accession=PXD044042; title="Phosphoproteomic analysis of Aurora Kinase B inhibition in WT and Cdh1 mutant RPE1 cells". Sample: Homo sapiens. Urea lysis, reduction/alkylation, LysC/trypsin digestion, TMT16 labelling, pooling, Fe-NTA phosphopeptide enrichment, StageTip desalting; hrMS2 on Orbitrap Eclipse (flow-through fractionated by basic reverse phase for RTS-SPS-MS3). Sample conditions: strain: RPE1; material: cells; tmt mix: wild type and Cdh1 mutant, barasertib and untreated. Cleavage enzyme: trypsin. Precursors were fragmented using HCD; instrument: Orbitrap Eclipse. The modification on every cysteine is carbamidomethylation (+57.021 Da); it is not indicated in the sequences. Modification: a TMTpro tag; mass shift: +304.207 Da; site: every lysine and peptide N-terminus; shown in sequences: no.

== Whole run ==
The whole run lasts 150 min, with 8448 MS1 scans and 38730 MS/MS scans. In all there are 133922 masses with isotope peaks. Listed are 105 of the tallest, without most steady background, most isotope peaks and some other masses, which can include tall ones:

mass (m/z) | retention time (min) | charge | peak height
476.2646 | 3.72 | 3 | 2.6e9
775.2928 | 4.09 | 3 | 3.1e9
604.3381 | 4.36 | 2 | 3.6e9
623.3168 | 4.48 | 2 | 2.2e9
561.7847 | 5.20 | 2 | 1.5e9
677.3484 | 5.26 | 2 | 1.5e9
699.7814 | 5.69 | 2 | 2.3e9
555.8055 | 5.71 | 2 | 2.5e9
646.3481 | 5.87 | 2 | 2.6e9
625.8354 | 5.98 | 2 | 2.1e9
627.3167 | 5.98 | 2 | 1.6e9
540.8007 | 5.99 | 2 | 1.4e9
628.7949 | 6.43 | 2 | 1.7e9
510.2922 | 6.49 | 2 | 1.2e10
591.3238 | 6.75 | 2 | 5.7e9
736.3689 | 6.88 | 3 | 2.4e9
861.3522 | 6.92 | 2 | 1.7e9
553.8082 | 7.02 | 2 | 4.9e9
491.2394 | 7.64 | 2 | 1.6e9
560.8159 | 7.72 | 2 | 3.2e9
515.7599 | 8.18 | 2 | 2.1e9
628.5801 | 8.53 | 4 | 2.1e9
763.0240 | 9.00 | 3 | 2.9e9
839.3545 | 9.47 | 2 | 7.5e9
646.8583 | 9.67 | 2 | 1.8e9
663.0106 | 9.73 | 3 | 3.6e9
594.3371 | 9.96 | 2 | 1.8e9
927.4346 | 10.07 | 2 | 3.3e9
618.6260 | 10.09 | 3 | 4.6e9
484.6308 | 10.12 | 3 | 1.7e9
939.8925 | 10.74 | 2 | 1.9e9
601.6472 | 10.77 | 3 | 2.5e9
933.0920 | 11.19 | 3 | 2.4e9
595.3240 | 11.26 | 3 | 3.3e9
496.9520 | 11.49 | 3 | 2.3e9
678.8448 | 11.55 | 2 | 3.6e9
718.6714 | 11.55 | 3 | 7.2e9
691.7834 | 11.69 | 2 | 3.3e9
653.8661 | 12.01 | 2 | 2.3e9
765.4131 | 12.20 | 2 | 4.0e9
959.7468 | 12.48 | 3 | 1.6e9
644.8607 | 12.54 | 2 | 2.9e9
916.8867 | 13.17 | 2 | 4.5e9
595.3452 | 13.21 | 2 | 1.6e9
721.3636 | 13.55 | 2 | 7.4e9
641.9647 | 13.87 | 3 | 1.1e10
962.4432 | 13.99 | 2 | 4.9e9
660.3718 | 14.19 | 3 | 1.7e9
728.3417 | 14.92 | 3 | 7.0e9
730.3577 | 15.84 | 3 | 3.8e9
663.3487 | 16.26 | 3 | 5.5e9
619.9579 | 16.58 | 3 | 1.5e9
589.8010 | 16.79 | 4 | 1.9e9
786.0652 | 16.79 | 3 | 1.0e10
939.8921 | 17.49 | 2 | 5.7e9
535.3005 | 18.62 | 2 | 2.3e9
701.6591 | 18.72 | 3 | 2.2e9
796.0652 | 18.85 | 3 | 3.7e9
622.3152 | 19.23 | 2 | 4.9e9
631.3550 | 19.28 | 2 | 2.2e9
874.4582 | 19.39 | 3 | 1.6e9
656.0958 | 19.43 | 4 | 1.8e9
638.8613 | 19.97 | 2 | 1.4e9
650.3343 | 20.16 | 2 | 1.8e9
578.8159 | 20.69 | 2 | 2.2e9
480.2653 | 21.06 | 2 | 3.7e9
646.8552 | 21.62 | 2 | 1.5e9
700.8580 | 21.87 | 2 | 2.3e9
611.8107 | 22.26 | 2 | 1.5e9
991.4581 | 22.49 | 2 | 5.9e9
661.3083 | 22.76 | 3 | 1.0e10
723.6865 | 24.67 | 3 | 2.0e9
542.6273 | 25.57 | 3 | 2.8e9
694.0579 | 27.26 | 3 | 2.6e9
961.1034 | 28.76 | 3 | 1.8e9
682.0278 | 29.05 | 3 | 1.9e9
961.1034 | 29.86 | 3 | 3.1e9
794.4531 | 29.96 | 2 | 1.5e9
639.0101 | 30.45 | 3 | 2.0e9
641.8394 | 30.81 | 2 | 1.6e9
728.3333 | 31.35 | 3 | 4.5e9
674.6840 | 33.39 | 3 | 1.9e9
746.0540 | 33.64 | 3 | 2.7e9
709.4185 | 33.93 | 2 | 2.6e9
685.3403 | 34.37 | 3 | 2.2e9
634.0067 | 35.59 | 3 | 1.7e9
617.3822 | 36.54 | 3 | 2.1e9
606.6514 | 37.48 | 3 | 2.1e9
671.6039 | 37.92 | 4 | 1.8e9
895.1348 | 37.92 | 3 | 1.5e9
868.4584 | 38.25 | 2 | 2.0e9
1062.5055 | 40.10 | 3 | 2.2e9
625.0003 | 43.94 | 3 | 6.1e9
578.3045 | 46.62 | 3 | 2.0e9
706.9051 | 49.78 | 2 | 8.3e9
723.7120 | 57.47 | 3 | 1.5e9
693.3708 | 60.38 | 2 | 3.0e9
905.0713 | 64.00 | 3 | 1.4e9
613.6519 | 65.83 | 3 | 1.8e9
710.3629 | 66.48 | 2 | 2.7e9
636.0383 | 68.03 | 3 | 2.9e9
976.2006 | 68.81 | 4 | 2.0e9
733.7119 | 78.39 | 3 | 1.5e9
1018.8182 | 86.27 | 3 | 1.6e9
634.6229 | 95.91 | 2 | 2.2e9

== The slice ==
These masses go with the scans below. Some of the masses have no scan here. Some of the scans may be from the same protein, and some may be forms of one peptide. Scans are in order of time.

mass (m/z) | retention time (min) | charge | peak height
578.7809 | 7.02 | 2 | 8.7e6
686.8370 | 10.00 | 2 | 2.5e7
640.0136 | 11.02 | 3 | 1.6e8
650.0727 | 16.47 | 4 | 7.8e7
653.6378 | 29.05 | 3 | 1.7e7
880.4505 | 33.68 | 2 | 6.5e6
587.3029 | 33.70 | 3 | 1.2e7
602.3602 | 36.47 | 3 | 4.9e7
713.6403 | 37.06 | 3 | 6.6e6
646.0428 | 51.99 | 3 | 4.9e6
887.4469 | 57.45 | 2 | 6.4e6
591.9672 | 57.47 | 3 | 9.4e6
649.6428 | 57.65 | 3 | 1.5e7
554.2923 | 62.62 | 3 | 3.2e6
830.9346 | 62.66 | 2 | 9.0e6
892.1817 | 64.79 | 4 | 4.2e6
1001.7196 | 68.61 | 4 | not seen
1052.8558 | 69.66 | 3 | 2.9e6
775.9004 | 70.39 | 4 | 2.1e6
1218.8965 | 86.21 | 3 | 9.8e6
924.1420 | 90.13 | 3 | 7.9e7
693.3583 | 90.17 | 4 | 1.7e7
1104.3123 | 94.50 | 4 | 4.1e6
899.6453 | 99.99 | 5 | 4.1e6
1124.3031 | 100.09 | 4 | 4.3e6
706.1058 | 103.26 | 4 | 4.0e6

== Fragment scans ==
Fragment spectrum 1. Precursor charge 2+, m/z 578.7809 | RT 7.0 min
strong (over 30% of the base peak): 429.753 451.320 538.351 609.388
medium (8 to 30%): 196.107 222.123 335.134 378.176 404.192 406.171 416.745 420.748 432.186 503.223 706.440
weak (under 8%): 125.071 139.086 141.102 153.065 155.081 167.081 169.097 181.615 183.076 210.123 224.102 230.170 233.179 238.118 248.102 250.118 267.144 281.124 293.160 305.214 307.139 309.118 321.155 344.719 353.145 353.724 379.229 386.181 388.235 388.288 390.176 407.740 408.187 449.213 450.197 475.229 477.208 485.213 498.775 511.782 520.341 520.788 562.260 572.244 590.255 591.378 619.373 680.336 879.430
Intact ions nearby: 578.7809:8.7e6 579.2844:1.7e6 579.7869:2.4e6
Sequence: not identified

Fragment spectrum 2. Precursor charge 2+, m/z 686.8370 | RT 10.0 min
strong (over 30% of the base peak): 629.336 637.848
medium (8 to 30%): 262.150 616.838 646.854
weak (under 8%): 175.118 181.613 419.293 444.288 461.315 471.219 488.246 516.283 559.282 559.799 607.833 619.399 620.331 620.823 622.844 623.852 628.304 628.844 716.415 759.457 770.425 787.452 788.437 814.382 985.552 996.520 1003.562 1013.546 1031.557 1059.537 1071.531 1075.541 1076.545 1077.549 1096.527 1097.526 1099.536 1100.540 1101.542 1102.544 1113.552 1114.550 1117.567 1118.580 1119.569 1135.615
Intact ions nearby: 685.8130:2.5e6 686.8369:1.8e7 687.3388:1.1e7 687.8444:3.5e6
Sequence: RWS[Phospho]APESR (confidence 0.99)
Protein: Ataxin-1 (ATXN1, P54253)
Labelled peaks: 175.118 = y1, 262.150 = y2, 488.246 = y4, 559.282 = y5, 461.315 = b1, 471.219 = y4-NH3, 628.304 = y6-H3PO4, 716.415 = b3-H3PO4, 787.452 = b4-H3PO4, 1013.546 = b6-H3PO4, 619.399 = a2, 637.848 = p-H3PO4 2+

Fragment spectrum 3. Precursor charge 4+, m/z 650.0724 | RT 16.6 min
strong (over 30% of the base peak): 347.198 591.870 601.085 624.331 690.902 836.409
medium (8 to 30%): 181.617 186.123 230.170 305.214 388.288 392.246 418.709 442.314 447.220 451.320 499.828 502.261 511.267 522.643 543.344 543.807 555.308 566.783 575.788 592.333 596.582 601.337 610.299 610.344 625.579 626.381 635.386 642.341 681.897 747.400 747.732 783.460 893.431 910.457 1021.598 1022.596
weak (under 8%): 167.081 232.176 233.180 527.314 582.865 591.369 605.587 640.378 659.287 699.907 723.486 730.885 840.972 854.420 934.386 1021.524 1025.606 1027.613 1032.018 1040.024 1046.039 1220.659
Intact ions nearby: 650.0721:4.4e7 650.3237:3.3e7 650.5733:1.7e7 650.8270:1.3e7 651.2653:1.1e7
Sequence: none found

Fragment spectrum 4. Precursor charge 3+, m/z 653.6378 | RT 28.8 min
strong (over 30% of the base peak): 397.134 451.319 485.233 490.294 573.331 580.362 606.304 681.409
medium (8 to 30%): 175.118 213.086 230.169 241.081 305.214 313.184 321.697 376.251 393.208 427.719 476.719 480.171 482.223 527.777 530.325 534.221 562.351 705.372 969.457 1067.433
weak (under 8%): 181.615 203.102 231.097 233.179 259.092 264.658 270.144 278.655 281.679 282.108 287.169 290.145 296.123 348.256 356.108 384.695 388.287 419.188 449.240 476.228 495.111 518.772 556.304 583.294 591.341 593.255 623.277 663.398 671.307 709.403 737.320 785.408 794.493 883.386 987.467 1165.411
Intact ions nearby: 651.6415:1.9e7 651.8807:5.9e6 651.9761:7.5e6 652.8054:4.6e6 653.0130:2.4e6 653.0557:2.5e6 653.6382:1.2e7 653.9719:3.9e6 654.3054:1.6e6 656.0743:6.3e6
Sequence: ANT[Phospho]PDS[Phospho]DITEK (confidence 0.99)
Protein: SWI/SNF-related matrix-associated actin-dependent regulator of chromatin subfamily A containing DEAD/H box 1 (SMARCAD1, Q9H4L7)
Labelled peaks: 451.319 = y1, 580.362 = y2, 681.409 = y3, 794.493 = y4, 376.251 = b1, 490.294 = b2, 671.307 = b3, 883.386 = b5, 1165.411 = b7, 562.351 = y2-H2O, 281.679 = y2-H2O 2+, 663.398 = y3-H2O, 573.331 = b3-H3PO4, 785.408 = b5-H3PO4, 1067.433 = b7-H3PO4, 348.256 = a1, 203.102 = TE-CO internal, 213.086 = PD internal, 231.097 = TE internal, 495.111 = PDS[Phospho]D internal, 305.214 = intact tag

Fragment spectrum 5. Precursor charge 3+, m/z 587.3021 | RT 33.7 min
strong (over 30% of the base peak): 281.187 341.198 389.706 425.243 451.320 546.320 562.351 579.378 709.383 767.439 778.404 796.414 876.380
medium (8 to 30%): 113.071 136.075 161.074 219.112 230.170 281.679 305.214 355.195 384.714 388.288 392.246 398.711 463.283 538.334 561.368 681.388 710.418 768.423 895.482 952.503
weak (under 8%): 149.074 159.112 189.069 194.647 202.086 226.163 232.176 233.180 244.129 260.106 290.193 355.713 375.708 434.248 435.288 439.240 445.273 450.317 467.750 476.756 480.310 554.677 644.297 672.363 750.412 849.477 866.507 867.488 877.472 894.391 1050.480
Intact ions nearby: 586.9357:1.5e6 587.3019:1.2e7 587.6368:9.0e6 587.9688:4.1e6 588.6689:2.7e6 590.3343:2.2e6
Sequence: SAT[Phospho]YSVGMQK (confidence 0.99)
Protein: Putative rhophilin-2-like protein RHPN2P1 (RHPN2P1, A8MT19) (or a close relative)
Labelled peaks: 451.320 = y1, 226.163 = y1 2+, 579.378 = y2, 290.193 = y2 2+, 710.418 = y3, 355.713 = y3 2+, 767.439 = y4, 866.507 = y5, 392.246 = b1, 463.283 = b2, 644.297 = b3, 894.391 = b5, 1050.480 = b7, 561.368 = y2-H2O, 562.351 = y2-NH3, 281.679 = y2-NH3 2+, 750.412 = y4-NH3, 375.708 = y4-NH3 2+, 849.477 = y5-NH3, 425.243 = y5-NH3 2+, 445.273 = b2-H2O, 546.320 = b3-H3PO4, 709.383 = b4-H3PO4, 796.414 = b5-H3PO4, 876.380 = b5-H2O, 895.482 = b6-H3PO4, 952.503 = b7-H3PO4, 435.288 = a2, 161.074 = GM-CO internal, 189.069 = GM internal, 244.129 = SVG internal, 260.106 = MQ internal, 136.075 = Y immonium, 305.214 = intact tag

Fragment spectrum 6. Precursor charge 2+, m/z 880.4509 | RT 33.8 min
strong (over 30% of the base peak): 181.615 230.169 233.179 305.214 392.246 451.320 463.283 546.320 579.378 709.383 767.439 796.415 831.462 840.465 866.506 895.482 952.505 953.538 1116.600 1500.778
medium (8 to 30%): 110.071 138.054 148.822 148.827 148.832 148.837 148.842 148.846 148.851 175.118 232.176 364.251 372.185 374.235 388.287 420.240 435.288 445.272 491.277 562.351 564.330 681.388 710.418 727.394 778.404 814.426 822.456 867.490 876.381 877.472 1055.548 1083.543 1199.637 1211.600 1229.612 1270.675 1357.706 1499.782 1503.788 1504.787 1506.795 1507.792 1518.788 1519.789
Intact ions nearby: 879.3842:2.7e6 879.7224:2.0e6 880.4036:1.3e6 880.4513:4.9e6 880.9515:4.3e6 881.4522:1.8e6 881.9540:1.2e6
The same neutral mass as scan 5, at another charge and at about the same time. Shared peaks include scan 5's b1, b2, y1, y2, y3, y4 and y5.
Sequence: SAT[Phospho]YSVGMQK (confidence 0.70); SATYS[Phospho]VGMQK (confidence 0.25)
Protein: Putative rhophilin-2-like protein RHPN2P1 (RHPN2P1, A8MT19) (or a close relative)
Labelled peaks, taking the likeliest candidate: 451.320 = y1, 579.378 = y2, 710.418 = y3, 767.439 = y4, 866.506 = y5, 953.538 = y6, 1116.600 = y7, 392.246 = b1, 463.283 = b2, 562.351 = y2-NH3, 1199.637 = y8-H3PO4, 1270.675 = y9-H3PO4, 445.272 = b2-H2O, 546.320 = b3-H3PO4, 709.383 = b4-H3PO4, 796.415 = b5-H3PO4, 876.381 = b5-H2O, 895.482 = b6-H3PO4, 952.505 = b7-H3PO4, 1083.543 = b8-H3PO4, 1211.600 = b9-H3PO4, 364.251 = a1, 435.288 = a2, 831.462 = p-H3PO4 2+, 305.214 = intact tag

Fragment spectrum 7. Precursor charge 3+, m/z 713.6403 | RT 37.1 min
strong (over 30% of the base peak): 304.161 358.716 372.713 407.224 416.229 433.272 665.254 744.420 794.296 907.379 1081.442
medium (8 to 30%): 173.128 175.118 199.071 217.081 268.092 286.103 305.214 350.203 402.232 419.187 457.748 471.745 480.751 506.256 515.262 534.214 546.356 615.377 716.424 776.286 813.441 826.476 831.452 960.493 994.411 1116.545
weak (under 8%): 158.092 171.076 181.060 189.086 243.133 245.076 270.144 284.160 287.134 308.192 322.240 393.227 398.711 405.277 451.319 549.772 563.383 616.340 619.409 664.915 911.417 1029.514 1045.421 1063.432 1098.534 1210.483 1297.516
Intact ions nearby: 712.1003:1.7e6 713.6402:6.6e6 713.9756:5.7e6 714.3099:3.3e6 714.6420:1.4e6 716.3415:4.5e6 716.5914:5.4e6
Sequence: QLS[Phospho]ESESSLEMDDER (confidence 0.99)
Protein: Coiled-coil domain-containing protein 6 (CCDC6, Q16204)
Labelled peaks: 175.118 = y1, 304.161 = y2, 419.187 = y3, 534.214 = y4, 665.254 = y5, 794.296 = y6, 907.379 = y7, 994.411 = y8, 1081.442 = y9, 1210.483 = y10, 1297.516 = y11, 433.272 = b1, 546.356 = b2, 158.092 = y1-NH3, 287.134 = y2-NH3, 776.286 = y6-H2O, 1063.432 = y9-H2O, 615.377 = b3-H3PO4, 744.420 = b4-H3PO4, 831.452 = b5-H3PO4, 911.417 = b5-H2O, 960.493 = b6-H3PO4, 405.277 = a1, 189.086 = ES-CO internal, 199.071 = ES-H2O internal, 217.081 = ES internal, 243.133 = LE internal, 245.076 = DE internal, 305.214 = intact tag

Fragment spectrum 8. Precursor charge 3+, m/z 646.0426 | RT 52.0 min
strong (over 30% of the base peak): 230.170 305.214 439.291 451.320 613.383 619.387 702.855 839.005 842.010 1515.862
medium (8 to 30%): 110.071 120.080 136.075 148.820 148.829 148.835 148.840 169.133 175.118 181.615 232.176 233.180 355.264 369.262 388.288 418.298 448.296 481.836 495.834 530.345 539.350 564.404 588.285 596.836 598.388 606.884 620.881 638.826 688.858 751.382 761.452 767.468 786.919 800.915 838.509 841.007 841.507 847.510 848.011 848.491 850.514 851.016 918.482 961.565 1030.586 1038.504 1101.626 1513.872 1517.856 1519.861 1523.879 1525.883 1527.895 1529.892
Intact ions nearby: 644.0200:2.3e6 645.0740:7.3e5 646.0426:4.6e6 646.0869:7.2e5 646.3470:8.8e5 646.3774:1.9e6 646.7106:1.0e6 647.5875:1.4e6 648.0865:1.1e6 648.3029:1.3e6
Sequence: KAS[Phospho]ISYFK (confidence 0.99)
Protein: SWI/SNF-related matrix-associated actin-dependent regulator of chromatin subfamily A containing DEAD/H box 1 (SMARCAD1, Q9H4L7)
Labelled peaks: 451.320 = y1, 598.388 = y2, 761.452 = y3, 848.491 = y4, 961.565 = y5, 369.262 = b1 2+, 1030.586 = y6-H3PO4, 1101.626 = y7-H3PO4, 439.291 = b3-H3PO4 2+, 495.834 = b4-H3PO4 2+, 539.350 = b5-H3PO4 2+, 620.881 = b6-H3PO4 2+, 613.383 = p-H3PO4 3+, 120.080 = F immonium, 136.075 = Y immonium, 305.214 = intact tag

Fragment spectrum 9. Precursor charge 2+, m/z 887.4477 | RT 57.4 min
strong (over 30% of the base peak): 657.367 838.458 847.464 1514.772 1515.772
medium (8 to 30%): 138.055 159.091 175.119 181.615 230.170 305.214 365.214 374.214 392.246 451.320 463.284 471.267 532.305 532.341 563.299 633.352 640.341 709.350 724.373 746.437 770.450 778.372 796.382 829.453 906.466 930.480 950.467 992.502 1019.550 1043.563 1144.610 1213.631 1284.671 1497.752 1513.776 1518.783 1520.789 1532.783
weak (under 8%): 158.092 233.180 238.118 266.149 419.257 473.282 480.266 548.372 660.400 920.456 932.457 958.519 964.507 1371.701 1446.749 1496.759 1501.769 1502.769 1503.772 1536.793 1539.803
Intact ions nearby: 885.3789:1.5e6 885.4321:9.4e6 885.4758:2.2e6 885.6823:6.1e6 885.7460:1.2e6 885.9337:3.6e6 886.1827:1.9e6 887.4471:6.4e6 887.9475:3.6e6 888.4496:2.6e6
Sequence: SAS[Phospho]TLCLPSVGAAR (confidence 0.98)
Protein: Putative rhophilin-2-like protein RHPN2P1 (RHPN2P1, A8MT19) (or a close relative)
Labelled peaks: 175.119 = y1, 374.214 = y4, 473.282 = y5, 657.367 = y7, 770.450 = y8, 930.480 = y9, 1043.563 = y10, 1144.610 = y11, 392.246 = b1, 463.284 = b2, 158.092 = y1-NH3, 640.341 = y7-NH3, 1213.631 = y12-H3PO4, 1284.671 = y13-H3PO4, 532.305 = b3-H3PO4, 633.352 = b4-H3PO4, 746.437 = b5-H3PO4, 906.466 = b6-H3PO4, 1019.550 = b7-H3PO4, 838.458 = p-H3PO4 2+, 305.214 = intact tag

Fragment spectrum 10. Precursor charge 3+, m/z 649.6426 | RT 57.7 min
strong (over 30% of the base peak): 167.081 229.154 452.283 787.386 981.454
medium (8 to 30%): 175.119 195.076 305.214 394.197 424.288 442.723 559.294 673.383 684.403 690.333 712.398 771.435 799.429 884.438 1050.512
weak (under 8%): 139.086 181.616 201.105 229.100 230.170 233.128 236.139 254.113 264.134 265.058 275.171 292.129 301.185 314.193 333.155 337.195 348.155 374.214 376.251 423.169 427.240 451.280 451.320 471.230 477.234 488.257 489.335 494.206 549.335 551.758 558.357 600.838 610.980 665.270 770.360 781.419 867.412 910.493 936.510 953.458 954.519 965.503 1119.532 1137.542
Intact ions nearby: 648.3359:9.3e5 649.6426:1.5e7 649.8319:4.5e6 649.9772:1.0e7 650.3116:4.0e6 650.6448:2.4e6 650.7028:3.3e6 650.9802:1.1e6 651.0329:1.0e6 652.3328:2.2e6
Sequence: FPYSPS[Phospho]PPMANGAAR (confidence 0.99)
Protein: Transcription factor GATA-6 (GATA6, Q92908)
Labelled peaks: 175.119 = y1, 374.214 = y4, 488.257 = y5, 559.294 = y6, 690.333 = y7, 787.386 = y8, 394.197 = y8 2+, 884.438 = y9, 442.723 = y9 2+, 452.283 = b1, 549.335 = b2, 712.398 = b3, 799.429 = b4, 471.230 = y5-NH3, 770.360 = y8-NH3, 867.412 = y9-NH3, 953.458 = y10-H3PO4, 477.234 = y10-H3PO4 2+, 1050.512 = y11-H3PO4, 1137.542 = y12-H3PO4, 781.419 = b4-H2O, 965.503 = b6-H3PO4, 424.288 = a1, 684.403 = a3, 771.435 = a4, 201.105 = PM-CO internal, 229.100 = PM internal, 265.058 = PS[Phospho] internal, 348.155 = PYS internal, 305.214 = intact tag

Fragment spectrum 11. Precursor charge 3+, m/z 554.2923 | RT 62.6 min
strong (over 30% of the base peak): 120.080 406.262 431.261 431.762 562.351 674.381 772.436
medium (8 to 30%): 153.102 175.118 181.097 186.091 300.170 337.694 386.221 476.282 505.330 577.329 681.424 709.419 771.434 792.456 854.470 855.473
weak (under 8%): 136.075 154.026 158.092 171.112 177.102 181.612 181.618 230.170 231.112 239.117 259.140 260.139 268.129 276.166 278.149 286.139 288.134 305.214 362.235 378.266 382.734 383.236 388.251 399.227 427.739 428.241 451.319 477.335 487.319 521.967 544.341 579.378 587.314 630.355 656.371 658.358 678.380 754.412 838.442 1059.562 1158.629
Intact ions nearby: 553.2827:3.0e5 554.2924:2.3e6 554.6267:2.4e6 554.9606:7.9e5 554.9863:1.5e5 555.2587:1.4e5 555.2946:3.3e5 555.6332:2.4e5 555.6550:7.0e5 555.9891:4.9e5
Sequence: TVGFT[Phospho]PPTSLTR (confidence 0.99)
Protein: Coiled-coil domain-containing protein 6 (CCDC6, Q16204)
Labelled peaks: 175.118 = y1, 276.166 = y2, 476.282 = y4, 577.329 = y5, 674.381 = y6, 337.694 = y6 2+, 771.434 = y7, 386.221 = y7 2+, 406.262 = b1, 505.330 = b2, 562.351 = b3, 709.419 = b4, 158.092 = y1-NH3, 259.140 = y2-NH3, 656.371 = y6-H2O, 754.412 = y7-NH3, 854.470 = y8-H3PO4, 427.739 = y8-H3PO4 2+, 487.319 = b2-H2O, 544.341 = b3-H2O, 792.456 = b5-H3PO4, 378.266 = a1, 477.335 = a2, 681.424 = a4, 268.129 = PTS-H2O internal, 286.139 = PTS internal, 120.080 = F immonium, 305.214 = intact tag

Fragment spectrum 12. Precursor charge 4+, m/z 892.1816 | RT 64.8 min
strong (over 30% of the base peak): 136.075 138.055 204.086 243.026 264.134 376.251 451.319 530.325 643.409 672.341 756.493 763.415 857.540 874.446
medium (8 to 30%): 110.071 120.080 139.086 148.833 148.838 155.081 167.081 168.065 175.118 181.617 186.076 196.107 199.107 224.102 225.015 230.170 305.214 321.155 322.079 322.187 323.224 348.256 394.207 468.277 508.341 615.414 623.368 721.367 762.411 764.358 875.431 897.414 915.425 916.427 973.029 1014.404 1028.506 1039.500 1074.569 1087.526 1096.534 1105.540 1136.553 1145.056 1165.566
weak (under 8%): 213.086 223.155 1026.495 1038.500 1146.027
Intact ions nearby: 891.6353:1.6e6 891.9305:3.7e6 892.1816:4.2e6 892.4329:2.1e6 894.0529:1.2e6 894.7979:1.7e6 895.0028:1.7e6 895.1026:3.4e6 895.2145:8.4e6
Sequence: APGLITPGS[Phospho]PPPAQQNQYVHISSS[Phospho]PQNTGR selected as M+2 (confidence 0.50); APGLITPGS[Phospho]PPPAQQNQYVHISS[Phospho]SPQNTGR selected as M+2 (confidence 0.15); APGLITPGS[Phospho]PPPAQQNQYVHIS[Phospho]SSPQNTGR selected as M+2 (confidence 0.15)
Protein: Ataxin-1 (ATXN1, P54253), if the peptide is right
Labelled peaks, taking the likeliest candidate: 175.118 = y1, 672.341 = y6, 376.251 = b1, 530.325 = b3, 643.409 = b4, 756.493 = b5, 857.540 = b6, 915.425 = y9-H3PO4, 1028.506 = y10-H3PO4, 1165.566 = y11-H3PO4, 348.256 = a1, 615.414 = a4, 322.079 = PGS[Phospho] internal, 394.207 = PPAQ internal, 110.071 = H immonium, 136.075 = Y immonium, 305.214 = intact tag, 916.427 = y9-H3PO4 iso1

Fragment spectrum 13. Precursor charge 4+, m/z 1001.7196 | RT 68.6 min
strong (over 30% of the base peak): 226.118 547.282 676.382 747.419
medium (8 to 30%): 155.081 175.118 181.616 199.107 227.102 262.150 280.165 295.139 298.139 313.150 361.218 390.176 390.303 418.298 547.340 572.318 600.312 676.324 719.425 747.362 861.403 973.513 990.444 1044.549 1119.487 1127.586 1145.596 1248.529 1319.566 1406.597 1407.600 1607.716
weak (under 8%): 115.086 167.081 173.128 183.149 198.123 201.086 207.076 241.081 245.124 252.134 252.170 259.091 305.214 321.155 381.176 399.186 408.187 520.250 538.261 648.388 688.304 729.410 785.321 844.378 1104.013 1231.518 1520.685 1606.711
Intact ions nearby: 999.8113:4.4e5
Sequence: IEEAPEATPQPSQPGPSS[Phospho]PISLSAEEENAEGEVSR (confidence 0.60); IEEAPEATPQPS[Phospho]QPGPSSPISLSAEEENAEGEVSR (confidence 0.15); IEEAPEATPQPSQPGPS[Phospho]SPISLSAEEENAEGEVSR (confidence 0.15)
Protein: SWI/SNF-related matrix-associated actin-dependent regulator of chromatin subfamily A containing DEAD/H box 1 (SMARCAD1, Q9H4L7)
Labelled peaks, taking the likeliest candidate: 175.118 = y1, 262.150 = y2, 361.218 = y3, 547.282 = y5, 676.324 = y6, 747.362 = y7, 861.403 = y8, 990.444 = y9, 1119.487 = y10, 1248.529 = y11, 1319.566 = y12, 1406.597 = y13, 1606.711 = y15, 418.298 = b1, 547.340 = b2, 676.382 = b3, 747.419 = b4, 973.513 = b6, 1044.549 = b7, 1145.596 = b8, 245.124 = y2-NH3, 844.378 = y8-NH3, 729.410 = b4-H2O, 1127.586 = b8-H2O, 390.303 = a1, 648.388 = a3, 719.425 = a4, 155.081 = PG internal, 198.123 = PQ-CO internal, 199.107 = TP internal, 201.086 = EA internal, 226.118 = PQ internal, 227.102 = PE internal, 241.081 = EE-H2O internal, 252.134 = PGP internal, 259.091 = EE internal, 295.139 = QPS-H2O internal, 298.139 = EAP internal, 313.150 = QPS internal, 399.186 = PEAT internal, 538.261 = PQPSQ internal, 305.214 = intact tag, 1407.600 = y13 iso1, 1607.716 = y15 iso1

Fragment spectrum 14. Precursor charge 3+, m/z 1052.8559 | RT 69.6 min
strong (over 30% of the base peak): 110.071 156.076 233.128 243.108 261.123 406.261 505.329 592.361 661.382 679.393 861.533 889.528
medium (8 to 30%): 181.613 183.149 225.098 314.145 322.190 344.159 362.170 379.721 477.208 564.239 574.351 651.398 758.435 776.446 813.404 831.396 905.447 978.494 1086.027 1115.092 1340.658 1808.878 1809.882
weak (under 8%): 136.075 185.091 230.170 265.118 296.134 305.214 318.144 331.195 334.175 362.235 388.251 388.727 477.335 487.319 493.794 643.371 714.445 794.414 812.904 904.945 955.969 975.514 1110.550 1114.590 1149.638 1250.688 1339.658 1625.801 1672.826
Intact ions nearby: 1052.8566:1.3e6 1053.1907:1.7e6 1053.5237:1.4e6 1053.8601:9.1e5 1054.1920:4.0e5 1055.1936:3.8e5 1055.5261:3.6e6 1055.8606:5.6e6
Sequence: TVSSPIPYTPSPSSSRPIS[Phospho]PGLSYASH (confidence 0.75); TVSSPIPYTPSPSSS[Phospho]RPISPGLSYASH (confidence 0.10); TVSSPIPYTPSPSS[Phospho]SRPISPGLSYASH (confidence 0.05)
Protein: Coiled-coil domain-containing protein 6 (CCDC6, Q16204)
Labelled peaks, taking the likeliest candidate: 156.076 = y1, 243.108 = y2, 314.145 = y3, 477.208 = y4, 564.239 = y5, 831.396 = y8, 406.261 = b1, 505.329 = b2, 592.361 = b3, 679.393 = b4, 776.446 = b5, 889.528 = b6, 1149.638 = b8, 1250.688 = b9, 225.098 = y2-H2O, 296.134 = y3-H2O, 1110.550 = y11-H3PO4, 812.904 = y16-H3PO4 2+, 1808.878 = y18-H3PO4, 904.945 = y18-H3PO4 2+, 487.319 = b2-H2O, 574.351 = b3-H2O, 661.382 = b4-H2O, 758.435 = b5-H2O, 1114.590 = b19-H3PO4 2+, 477.335 = a2, 651.398 = a4, 861.533 = a6, 185.091 = SP internal, 233.128 = PY-CO internal, 261.123 = PY internal, 265.118 = YT internal, 344.159 = PYT-H2O internal, 362.170 = PYT internal, 110.071 = H immonium, 136.075 = Y immonium, 305.214 = intact tag, 813.404 = y16-H3PO4 2+ iso1, 905.447 = y18-H3PO4 2+ iso1, 1115.092 = b19-H3PO4 2+ iso1, 1809.882 = y18-H3PO4 iso1

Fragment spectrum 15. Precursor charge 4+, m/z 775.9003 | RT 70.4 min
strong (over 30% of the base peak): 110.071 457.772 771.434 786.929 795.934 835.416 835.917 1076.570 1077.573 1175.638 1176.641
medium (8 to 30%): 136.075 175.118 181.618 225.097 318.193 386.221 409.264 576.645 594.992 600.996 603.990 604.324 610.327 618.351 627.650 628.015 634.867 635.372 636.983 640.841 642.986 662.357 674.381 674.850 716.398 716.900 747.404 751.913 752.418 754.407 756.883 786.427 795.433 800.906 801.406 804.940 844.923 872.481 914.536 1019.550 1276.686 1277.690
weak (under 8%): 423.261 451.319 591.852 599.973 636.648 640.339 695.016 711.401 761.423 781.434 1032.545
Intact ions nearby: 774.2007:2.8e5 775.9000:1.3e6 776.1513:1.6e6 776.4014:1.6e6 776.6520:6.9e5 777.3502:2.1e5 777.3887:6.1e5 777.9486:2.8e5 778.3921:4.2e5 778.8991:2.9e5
Relative to scan 11, this peptide measures about 1439.72 Da heavier. The peaks in common include that scan's y1, y6, y7 and y7 2+.
Sequence: SSRPIS[Phospho]PGLSYASHTVGFTPPTSLTR (confidence 0.99)
Protein: Coiled-coil domain-containing protein 6 (CCDC6, Q16204)
Labelled peaks: 175.118 = y1, 674.381 = y6, 771.434 = y7, 386.221 = y7 2+, 872.481 = y8, 1019.550 = y9, 1076.570 = y10, 1175.638 = y11, 1276.686 = y12, 635.372 = b3, 318.193 = b3 2+, 423.261 = b5 2+, 640.339 = b9 2+, 800.906 = b12 2+, 754.407 = y7-NH3, 618.351 = b3-NH3, 914.536 = b6-H3PO4, 457.772 = b6-H3PO4 2+, 634.867 = b10-H3PO4 2+, 674.850 = b10-H2O 2+, 716.398 = b11-H3PO4 2+, 751.913 = b12-H3PO4 2+, 795.433 = b13-H3PO4 2+, 835.416 = b13-H2O 2+, 225.097 = SH internal, 110.071 = H immonium, 136.075 = Y immonium, 640.841 = b9 2+ iso1, 716.900 = b11-H3PO4 2+ iso1, 752.418 = b12-H3PO4 2+ iso1, 795.934 = b13-H3PO4 2+ iso1, 801.406 = b12 2+ iso1, 835.917 = b13-H2O 2+ iso1, 1077.573 = y10 iso1, 1176.641 = y11 iso1, 1277.690 = y12 iso1

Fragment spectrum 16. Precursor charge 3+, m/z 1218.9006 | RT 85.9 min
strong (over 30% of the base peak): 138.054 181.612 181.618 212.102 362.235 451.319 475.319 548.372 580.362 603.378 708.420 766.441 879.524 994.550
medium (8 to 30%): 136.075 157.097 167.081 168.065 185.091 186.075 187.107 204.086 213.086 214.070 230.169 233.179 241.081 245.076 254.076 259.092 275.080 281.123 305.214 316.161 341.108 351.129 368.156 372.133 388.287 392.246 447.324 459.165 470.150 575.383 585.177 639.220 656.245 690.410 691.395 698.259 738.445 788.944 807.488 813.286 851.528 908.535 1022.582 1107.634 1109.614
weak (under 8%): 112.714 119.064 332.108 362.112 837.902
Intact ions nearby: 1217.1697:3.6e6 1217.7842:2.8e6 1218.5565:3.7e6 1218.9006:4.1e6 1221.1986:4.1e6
Sequence: GIQYIDLS[Phospho]SDSEDVVS[Phospho]PNCSNTVQEK selected as M+2 (confidence 0.30); GIQYIDLSS[Phospho]DSEDVVS[Phospho]PNCSNTVQEK selected as M+2 (confidence 0.25); GIQYIDLSSDS[Phospho]EDVVS[Phospho]PNCSNTVQEK selected as M+2 (confidence 0.10); GIQYIDLS[Phospho]S[Phospho]DSEDVVSPNCSNTVQEK selected as M+2 (confidence 0.05)
Protein: SWI/SNF-related matrix-associated actin-dependent regulator of chromatin subfamily A containing DEAD/H box 1 (SMARCAD1, Q9H4L7), if the peptide is right
Labelled peaks, taking the likeliest candidate: 451.319 = y1, 580.362 = y2, 708.420 = y3, 807.488 = y4, 908.535 = y5, 1022.582 = y6, 1109.614 = y7, 362.235 = b1, 475.319 = b2, 603.378 = b3, 766.441 = b4, 879.524 = b5, 994.550 = b6, 1107.634 = b7, 690.410 = y3-H2O, 691.395 = y3-NH3, 447.324 = a2, 575.383 = a3, 738.445 = a4, 851.528 = a5, 212.102 = PN internal, 245.076 = ED internal, 275.080 = NC internal, 332.108 = DSE internal, 362.112 = NCS internal, 372.133 = PNC internal, 459.165 = PNCS internal, 136.075 = Y immonium, 305.214 = intact tag

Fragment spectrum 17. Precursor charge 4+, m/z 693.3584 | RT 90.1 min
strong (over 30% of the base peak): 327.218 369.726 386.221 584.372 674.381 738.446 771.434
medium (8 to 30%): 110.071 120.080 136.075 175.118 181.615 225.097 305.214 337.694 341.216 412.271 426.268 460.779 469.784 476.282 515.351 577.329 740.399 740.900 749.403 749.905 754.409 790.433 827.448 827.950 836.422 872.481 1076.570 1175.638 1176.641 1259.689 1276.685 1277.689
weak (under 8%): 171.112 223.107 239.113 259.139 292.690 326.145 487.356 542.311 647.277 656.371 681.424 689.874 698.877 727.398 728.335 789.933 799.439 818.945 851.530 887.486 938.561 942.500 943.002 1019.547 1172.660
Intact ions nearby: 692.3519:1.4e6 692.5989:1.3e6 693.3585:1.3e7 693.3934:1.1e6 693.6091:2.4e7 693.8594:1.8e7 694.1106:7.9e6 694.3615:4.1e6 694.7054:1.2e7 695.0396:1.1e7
Relative to scan 15, the neutral mass is about 330.17 Da lighter. The peaks in common include scan 15's y6, y7, y7 2+, y8, y9, y10, y11 and y12.
Sequence: PIS[Phospho]PGLSYASHTVGFTPPTSLTR (confidence 0.99)
Protein: Coiled-coil domain-containing protein 6 (CCDC6, Q16204)
Labelled peaks: 175.118 = y1, 476.282 = y4, 577.329 = y5, 674.381 = y6, 337.694 = y6 2+, 771.434 = y7, 386.221 = y7 2+, 872.481 = y8, 1019.547 = y9, 1076.570 = y10, 1175.638 = y11, 1276.685 = y12, 515.351 = b2, 836.422 = b5, 259.139 = y2-NH3, 656.371 = y6-H2O, 754.409 = y7-NH3, 584.372 = b3-H3PO4, 681.424 = b4-H3PO4, 738.446 = b5-H3PO4, 851.530 = b6-H3PO4, 938.561 = b7-H3PO4, 1172.660 = b9-H3PO4, 1259.689 = b10-H3PO4, 698.877 = b11-H3PO4 2+, 749.403 = b12-H3PO4 2+, 827.448 = b14-H3PO4 2+, 487.356 = a2, 171.112 = GL internal, 225.097 = SH internal, 239.113 = HT internal, 326.145 = SHT internal, 110.071 = H immonium, 120.080 = F immonium, 136.075 = Y immonium, 305.214 = intact tag, 749.905 = b12-H3PO4 2+ iso1, 827.950 = b14-H3PO4 2+ iso1, 1176.641 = y11 iso1, 1277.689 = y12 iso1

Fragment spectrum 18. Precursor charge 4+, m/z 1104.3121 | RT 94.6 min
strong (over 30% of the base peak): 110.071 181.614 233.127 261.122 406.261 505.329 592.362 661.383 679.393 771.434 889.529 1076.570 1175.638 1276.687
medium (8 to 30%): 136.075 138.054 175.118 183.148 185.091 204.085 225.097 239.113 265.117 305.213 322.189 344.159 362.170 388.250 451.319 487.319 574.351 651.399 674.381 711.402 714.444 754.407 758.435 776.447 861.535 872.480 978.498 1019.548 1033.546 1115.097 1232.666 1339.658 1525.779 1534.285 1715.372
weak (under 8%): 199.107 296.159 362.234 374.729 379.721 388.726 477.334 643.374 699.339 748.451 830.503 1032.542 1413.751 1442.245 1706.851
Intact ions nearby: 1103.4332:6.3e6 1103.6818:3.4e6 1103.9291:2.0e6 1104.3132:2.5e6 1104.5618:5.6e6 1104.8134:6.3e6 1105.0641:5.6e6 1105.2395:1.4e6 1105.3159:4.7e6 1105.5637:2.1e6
Sequence: TVSSPIPYT[Phospho]PSPSSSRPISPGLSYASHTVGFTPPTSLTR (confidence 0.35); TVSSPIPYTPS[Phospho]PSSSRPISPGLSYASHTVGFTPPTSLTR (confidence 0.20); TVSSPIPYTPSPSSSRPIS[Phospho]PGLSYASHTVGFTPPTSLTR (confidence 0.15)
Protein: Coiled-coil domain-containing protein 6 (CCDC6, Q16204), if the peptide is right
Labelled peaks, taking the likeliest candidate: 175.118 = y1, 674.381 = y6, 771.434 = y7, 872.480 = y8, 1019.548 = y9, 1076.570 = y10, 1175.638 = y11, 1276.687 = y12, 1413.751 = y13, 406.261 = b1, 505.329 = b2, 592.362 = b3, 679.393 = b4, 776.447 = b5, 889.529 = b6, 754.407 = y7-NH3, 1534.285 = y30-NH3 2+, 487.319 = b2-H2O, 574.351 = b3-H2O, 661.383 = b4-H2O, 758.435 = b5-H2O, 477.334 = a2, 651.399 = a4, 748.451 = a5, 861.535 = a6, 185.091 = SP internal, 199.107 = TP internal, 225.097 = SH internal, 233.127 = PY-CO internal, 239.113 = HT internal, 261.122 = PY internal, 296.159 = TPP internal, 110.071 = H immonium, 136.075 = Y immonium, 305.213 = intact tag

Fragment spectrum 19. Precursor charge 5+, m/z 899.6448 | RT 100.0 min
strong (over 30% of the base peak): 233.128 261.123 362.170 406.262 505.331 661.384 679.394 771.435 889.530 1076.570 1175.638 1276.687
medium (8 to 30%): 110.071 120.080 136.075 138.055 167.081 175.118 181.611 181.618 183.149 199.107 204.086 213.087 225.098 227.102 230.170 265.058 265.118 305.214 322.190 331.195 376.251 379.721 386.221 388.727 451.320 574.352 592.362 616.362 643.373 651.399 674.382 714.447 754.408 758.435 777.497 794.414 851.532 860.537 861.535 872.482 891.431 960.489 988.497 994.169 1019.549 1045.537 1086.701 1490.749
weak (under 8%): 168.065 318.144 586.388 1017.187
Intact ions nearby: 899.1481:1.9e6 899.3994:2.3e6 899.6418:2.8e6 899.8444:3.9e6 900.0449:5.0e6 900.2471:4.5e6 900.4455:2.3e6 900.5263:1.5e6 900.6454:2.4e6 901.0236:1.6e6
Sequence: TVSSPIPYT[Phospho]PS[Phospho]PSSSRPISPGLSYASHTVGFTPPTSLTR (confidence 0.20); TVSSPIPYTPS[Phospho]PSSSRPIS[Phospho]PGLSYASHTVGFTPPTSLTR (confidence 0.20); TVSSPIPYTPS[Phospho]PSSSRPISPGLSYAS[Phospho]HTVGFTPPTSLTR (confidence 0.10); TVSSPIPYTPS[Phospho]PSSSRPISPGLS[Phospho]YASHTVGFTPPTSLTR (confidence 0.05)
Protein: Coiled-coil domain-containing protein 6 (CCDC6, Q16204), if the peptide is right
Labelled peaks, taking the likeliest candidate: 175.118 = y1, 674.382 = y6, 771.435 = y7, 386.221 = y7 2+, 872.482 = y8, 1019.549 = y9, 1076.570 = y10, 1175.638 = y11, 1276.687 = y12, 406.262 = b1, 505.331 = b2, 592.362 = b3, 679.394 = b4, 889.530 = b6, 754.408 = y7-NH3, 574.352 = b3-H2O, 661.384 = b4-H2O, 758.435 = b5-H2O, 651.399 = a4, 861.535 = a6, 199.107 = TP internal, 225.098 = SH internal, 233.128 = PY-CO internal, 261.123 = PY internal, 265.058 = PS[Phospho] internal, 110.071 = H immonium, 120.080 = F immonium, 136.075 = Y immonium, 305.214 = intact tag

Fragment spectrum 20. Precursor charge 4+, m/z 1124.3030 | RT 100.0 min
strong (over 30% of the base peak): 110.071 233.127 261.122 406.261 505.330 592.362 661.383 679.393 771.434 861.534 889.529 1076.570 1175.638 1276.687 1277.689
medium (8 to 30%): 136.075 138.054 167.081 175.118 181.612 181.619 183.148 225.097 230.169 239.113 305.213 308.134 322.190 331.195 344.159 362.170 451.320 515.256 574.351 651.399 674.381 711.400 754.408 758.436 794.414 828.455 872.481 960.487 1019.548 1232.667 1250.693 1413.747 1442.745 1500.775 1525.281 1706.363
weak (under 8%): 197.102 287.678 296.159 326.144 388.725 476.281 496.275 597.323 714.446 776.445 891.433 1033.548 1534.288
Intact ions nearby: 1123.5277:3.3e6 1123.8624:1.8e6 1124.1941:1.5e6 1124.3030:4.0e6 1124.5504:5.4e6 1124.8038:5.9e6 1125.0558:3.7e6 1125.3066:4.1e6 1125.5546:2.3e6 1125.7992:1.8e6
Sequence: TVSSPIPYTPS[Phospho]PSSSRPIS[Phospho]PGLSYASHTVGFTPPTSLTR (confidence 0.30); TVSSPIPYTPS[Phospho]PSSSRPISPGLS[Phospho]YASHTVGFTPPTSLTR (confidence 0.10); TVSSPIPYTPS[Phospho]PSSS[Phospho]RPISPGLSYASHTVGFTPPTSLTR (confidence 0.10); TVSSPIPYTPS[Phospho]PSS[Phospho]SRPISPGLSYASHTVGFTPPTSLTR (confidence 0.10)
Protein: Coiled-coil domain-containing protein 6 (CCDC6, Q16204), if the peptide is right
Labelled peaks, taking the likeliest candidate: 175.118 = y1, 476.281 = y4, 674.381 = y6, 771.434 = y7, 872.481 = y8, 1019.548 = y9, 1076.570 = y10, 1175.638 = y11, 1276.687 = y12, 1413.747 = y13, 1500.775 = y14, 406.261 = b1, 505.330 = b2, 592.362 = b3, 679.393 = b4, 776.445 = b5, 889.529 = b6, 1250.693 = b9, 754.408 = y7-NH3, 574.351 = b3-H2O, 661.383 = b4-H2O, 758.436 = b5-H2O, 651.399 = a4, 861.534 = a6, 197.102 = SH-CO internal, 225.097 = SH internal, 233.127 = PY-CO internal, 239.113 = HT internal, 261.122 = PY internal, 296.159 = TPP internal, 308.134 = SHT-H2O internal, 326.144 = SHT internal, 344.159 = PYT-H2O internal, 362.170 = PYT internal, 496.275 = PPTSL internal, 515.256 = PSSSR internal, 597.323 = PPTSLT internal, 110.071 = H immonium, 136.075 = Y immonium, 305.213 = intact tag, 1277.689 = y12 iso1

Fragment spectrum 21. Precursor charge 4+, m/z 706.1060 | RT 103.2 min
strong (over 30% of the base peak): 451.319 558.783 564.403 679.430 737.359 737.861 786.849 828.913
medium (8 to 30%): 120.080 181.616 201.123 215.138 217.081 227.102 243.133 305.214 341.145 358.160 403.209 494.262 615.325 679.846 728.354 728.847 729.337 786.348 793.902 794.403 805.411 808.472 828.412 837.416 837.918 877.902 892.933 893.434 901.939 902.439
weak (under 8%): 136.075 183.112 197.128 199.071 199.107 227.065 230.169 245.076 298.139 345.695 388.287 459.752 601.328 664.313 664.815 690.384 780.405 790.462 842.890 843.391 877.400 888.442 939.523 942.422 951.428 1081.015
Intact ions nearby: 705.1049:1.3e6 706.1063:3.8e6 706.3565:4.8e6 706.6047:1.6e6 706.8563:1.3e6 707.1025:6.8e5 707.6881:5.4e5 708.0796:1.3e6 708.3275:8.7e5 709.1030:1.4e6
Sequence: RNDDIS[Phospho]ELEDLSELEDLK (confidence 0.99)
Protein: SWI/SNF-related matrix-associated actin-dependent regulator of chromatin subfamily A containing DEAD/H box 1 (SMARCAD1, Q9H4L7)
Labelled peaks: 451.319 = y1, 564.403 = y2, 679.430 = y3, 808.472 = y4, 690.384 = b3, 345.695 = b3 2+, 805.411 = b4, 403.209 = b4 2+, 459.752 = b5 2+, 664.313 = b8 2+, 786.348 = b10 2+, 842.890 = b11 2+, 790.462 = y4-H2O, 494.262 = b6-H3PO4 2+, 558.783 = b7-H3PO4 2+, 615.325 = b8-H3PO4 2+, 679.846 = b9-H3PO4 2+, 737.359 = b10-H3PO4 2+, 793.902 = b11-H3PO4 2+, 837.416 = b12-H3PO4 2+, 877.400 = b12-H2O 2+, 901.939 = b13-H3PO4 2+, 942.422 = b13-NH3 2+, 183.112 = LS-H2O internal, 199.071 = SE-H2O internal, 201.123 = LS internal, 215.138 = EL-CO internal, 217.081 = SE internal, 227.065 = ED-H2O internal, 243.133 = EL internal, 245.076 = ED internal, 358.160 = LED internal, 305.214 = intact tag, 664.815 = b8 2+ iso1, 737.861 = b10-H3PO4 2+ iso1, 786.849 = b10 2+ iso1, 794.403 = b11-H3PO4 2+ iso1, 837.918 = b12-H3PO4 2+ iso1, 843.391 = b11 2+ iso1, 877.902 = b12-H2O 2+ iso1, 902.439 = b13-H3PO4 2+ iso1

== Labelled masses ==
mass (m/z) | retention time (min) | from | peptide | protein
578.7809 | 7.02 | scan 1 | unlabelled | -
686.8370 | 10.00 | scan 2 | RWS[Phospho]APESR | ATXN1
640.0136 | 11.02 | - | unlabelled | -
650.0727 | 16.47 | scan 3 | unlabelled | -
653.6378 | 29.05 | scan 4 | ANT[Phospho]PDS[Phospho]DITEK | SMARCAD1
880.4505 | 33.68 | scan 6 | SAT[Phospho]YSVGMQK (site uncertain) | RHPN2P1 (or a close relative)
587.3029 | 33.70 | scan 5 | SAT[Phospho]YSVGMQK | RHPN2P1 (or a close relative)
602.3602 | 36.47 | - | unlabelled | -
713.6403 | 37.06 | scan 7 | QLS[Phospho]ESESSLEMDDER | CCDC6
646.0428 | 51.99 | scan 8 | KAS[Phospho]ISYFK | SMARCAD1
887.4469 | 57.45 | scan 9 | SAS[Phospho]TLCLPSVGAAR | RHPN2P1 (or a close relative)
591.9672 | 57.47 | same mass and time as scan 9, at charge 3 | SAS[Phospho]TLCLPSVGAAR | RHPN2P1 (or a close relative)
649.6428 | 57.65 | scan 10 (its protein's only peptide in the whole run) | FPYSPS[Phospho]PPMANGAAR | GATA6 (rests on one peptide)
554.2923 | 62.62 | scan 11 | TVGFT[Phospho]PPTSLTR | CCDC6
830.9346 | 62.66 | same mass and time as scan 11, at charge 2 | TVGFT[Phospho]PPTSLTR | CCDC6
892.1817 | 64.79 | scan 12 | APGLITPGS[Phospho]PPPAQQNQYVHISSS[Phospho]PQNTGR selected as M+2 (uncertain) | ATXN1, if the peptide is right
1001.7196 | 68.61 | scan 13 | IEEAPEATPQPSQPGPSS[Phospho]PISLSAEEENAEGEVSR (site uncertain) | SMARCAD1
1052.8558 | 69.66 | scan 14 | TVSSPIPYTPSPSSSRPIS[Phospho]PGLSYASH (site uncertain) | CCDC6
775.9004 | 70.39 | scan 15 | SSRPIS[Phospho]PGLSYASHTVGFTPPTSLTR | CCDC6
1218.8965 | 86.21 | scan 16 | GIQYIDLS[Phospho]SDSEDVVS[Phospho]PNCSNTVQEK selected as M+2 (only a guess) | SMARCAD1, if the peptide is right
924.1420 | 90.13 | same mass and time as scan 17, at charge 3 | PIS[Phospho]PGLSYASHTVGFTPPTSLTR | CCDC6
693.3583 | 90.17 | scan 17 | PIS[Phospho]PGLSYASHTVGFTPPTSLTR | CCDC6
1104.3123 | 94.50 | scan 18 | TVSSPIPYT[Phospho]PSPSSSRPISPGLSYASHTVGFTPPTSLTR (only a guess) | CCDC6, if the peptide is right
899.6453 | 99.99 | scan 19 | TVSSPIPYT[Phospho]PS[Phospho]PSSSRPISPGLSYASHTVGFTPPTSLTR (only a guess) | CCDC6, if the peptide is right
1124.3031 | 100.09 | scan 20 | TVSSPIPYTPS[Phospho]PSSSRPIS[Phospho]PGLSYASHTVGFTPPTSLTR (only a guess) | CCDC6, if the peptide is right
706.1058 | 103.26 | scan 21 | RNDDIS[Phospho]ELEDLSELEDLK | SMARCAD1

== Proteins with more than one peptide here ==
- Scans 4, 8, 13 and 21: 4 peptides of SWI/SNF-related matrix-associated actin-dependent regulator of chromatin subfamily A containing DEAD/H box 1 (SMARCAD1, Q9H4L7). These scans cover residues 17-62, 77-84 and 141-158 of its 1026 residues. Scan 16 may belong here too.
- Scans 5, 6 and 9: 2 peptides of Putative rhophilin-2-like protein RHPN2P1 (RHPN2P1, A8MT19). These scans cover residues 501-510 and 549-562 of its 583 residues. Each could also come from a close relative.
- Scans 7, 11, 14, 15 and 17: 5 peptides of Coiled-coil domain-containing protein 6 (CCDC6, Q16204). These scans cover residues 321-335 and 349-387 of its 474 residues. Scans 18, 19 and 20 may belong here too.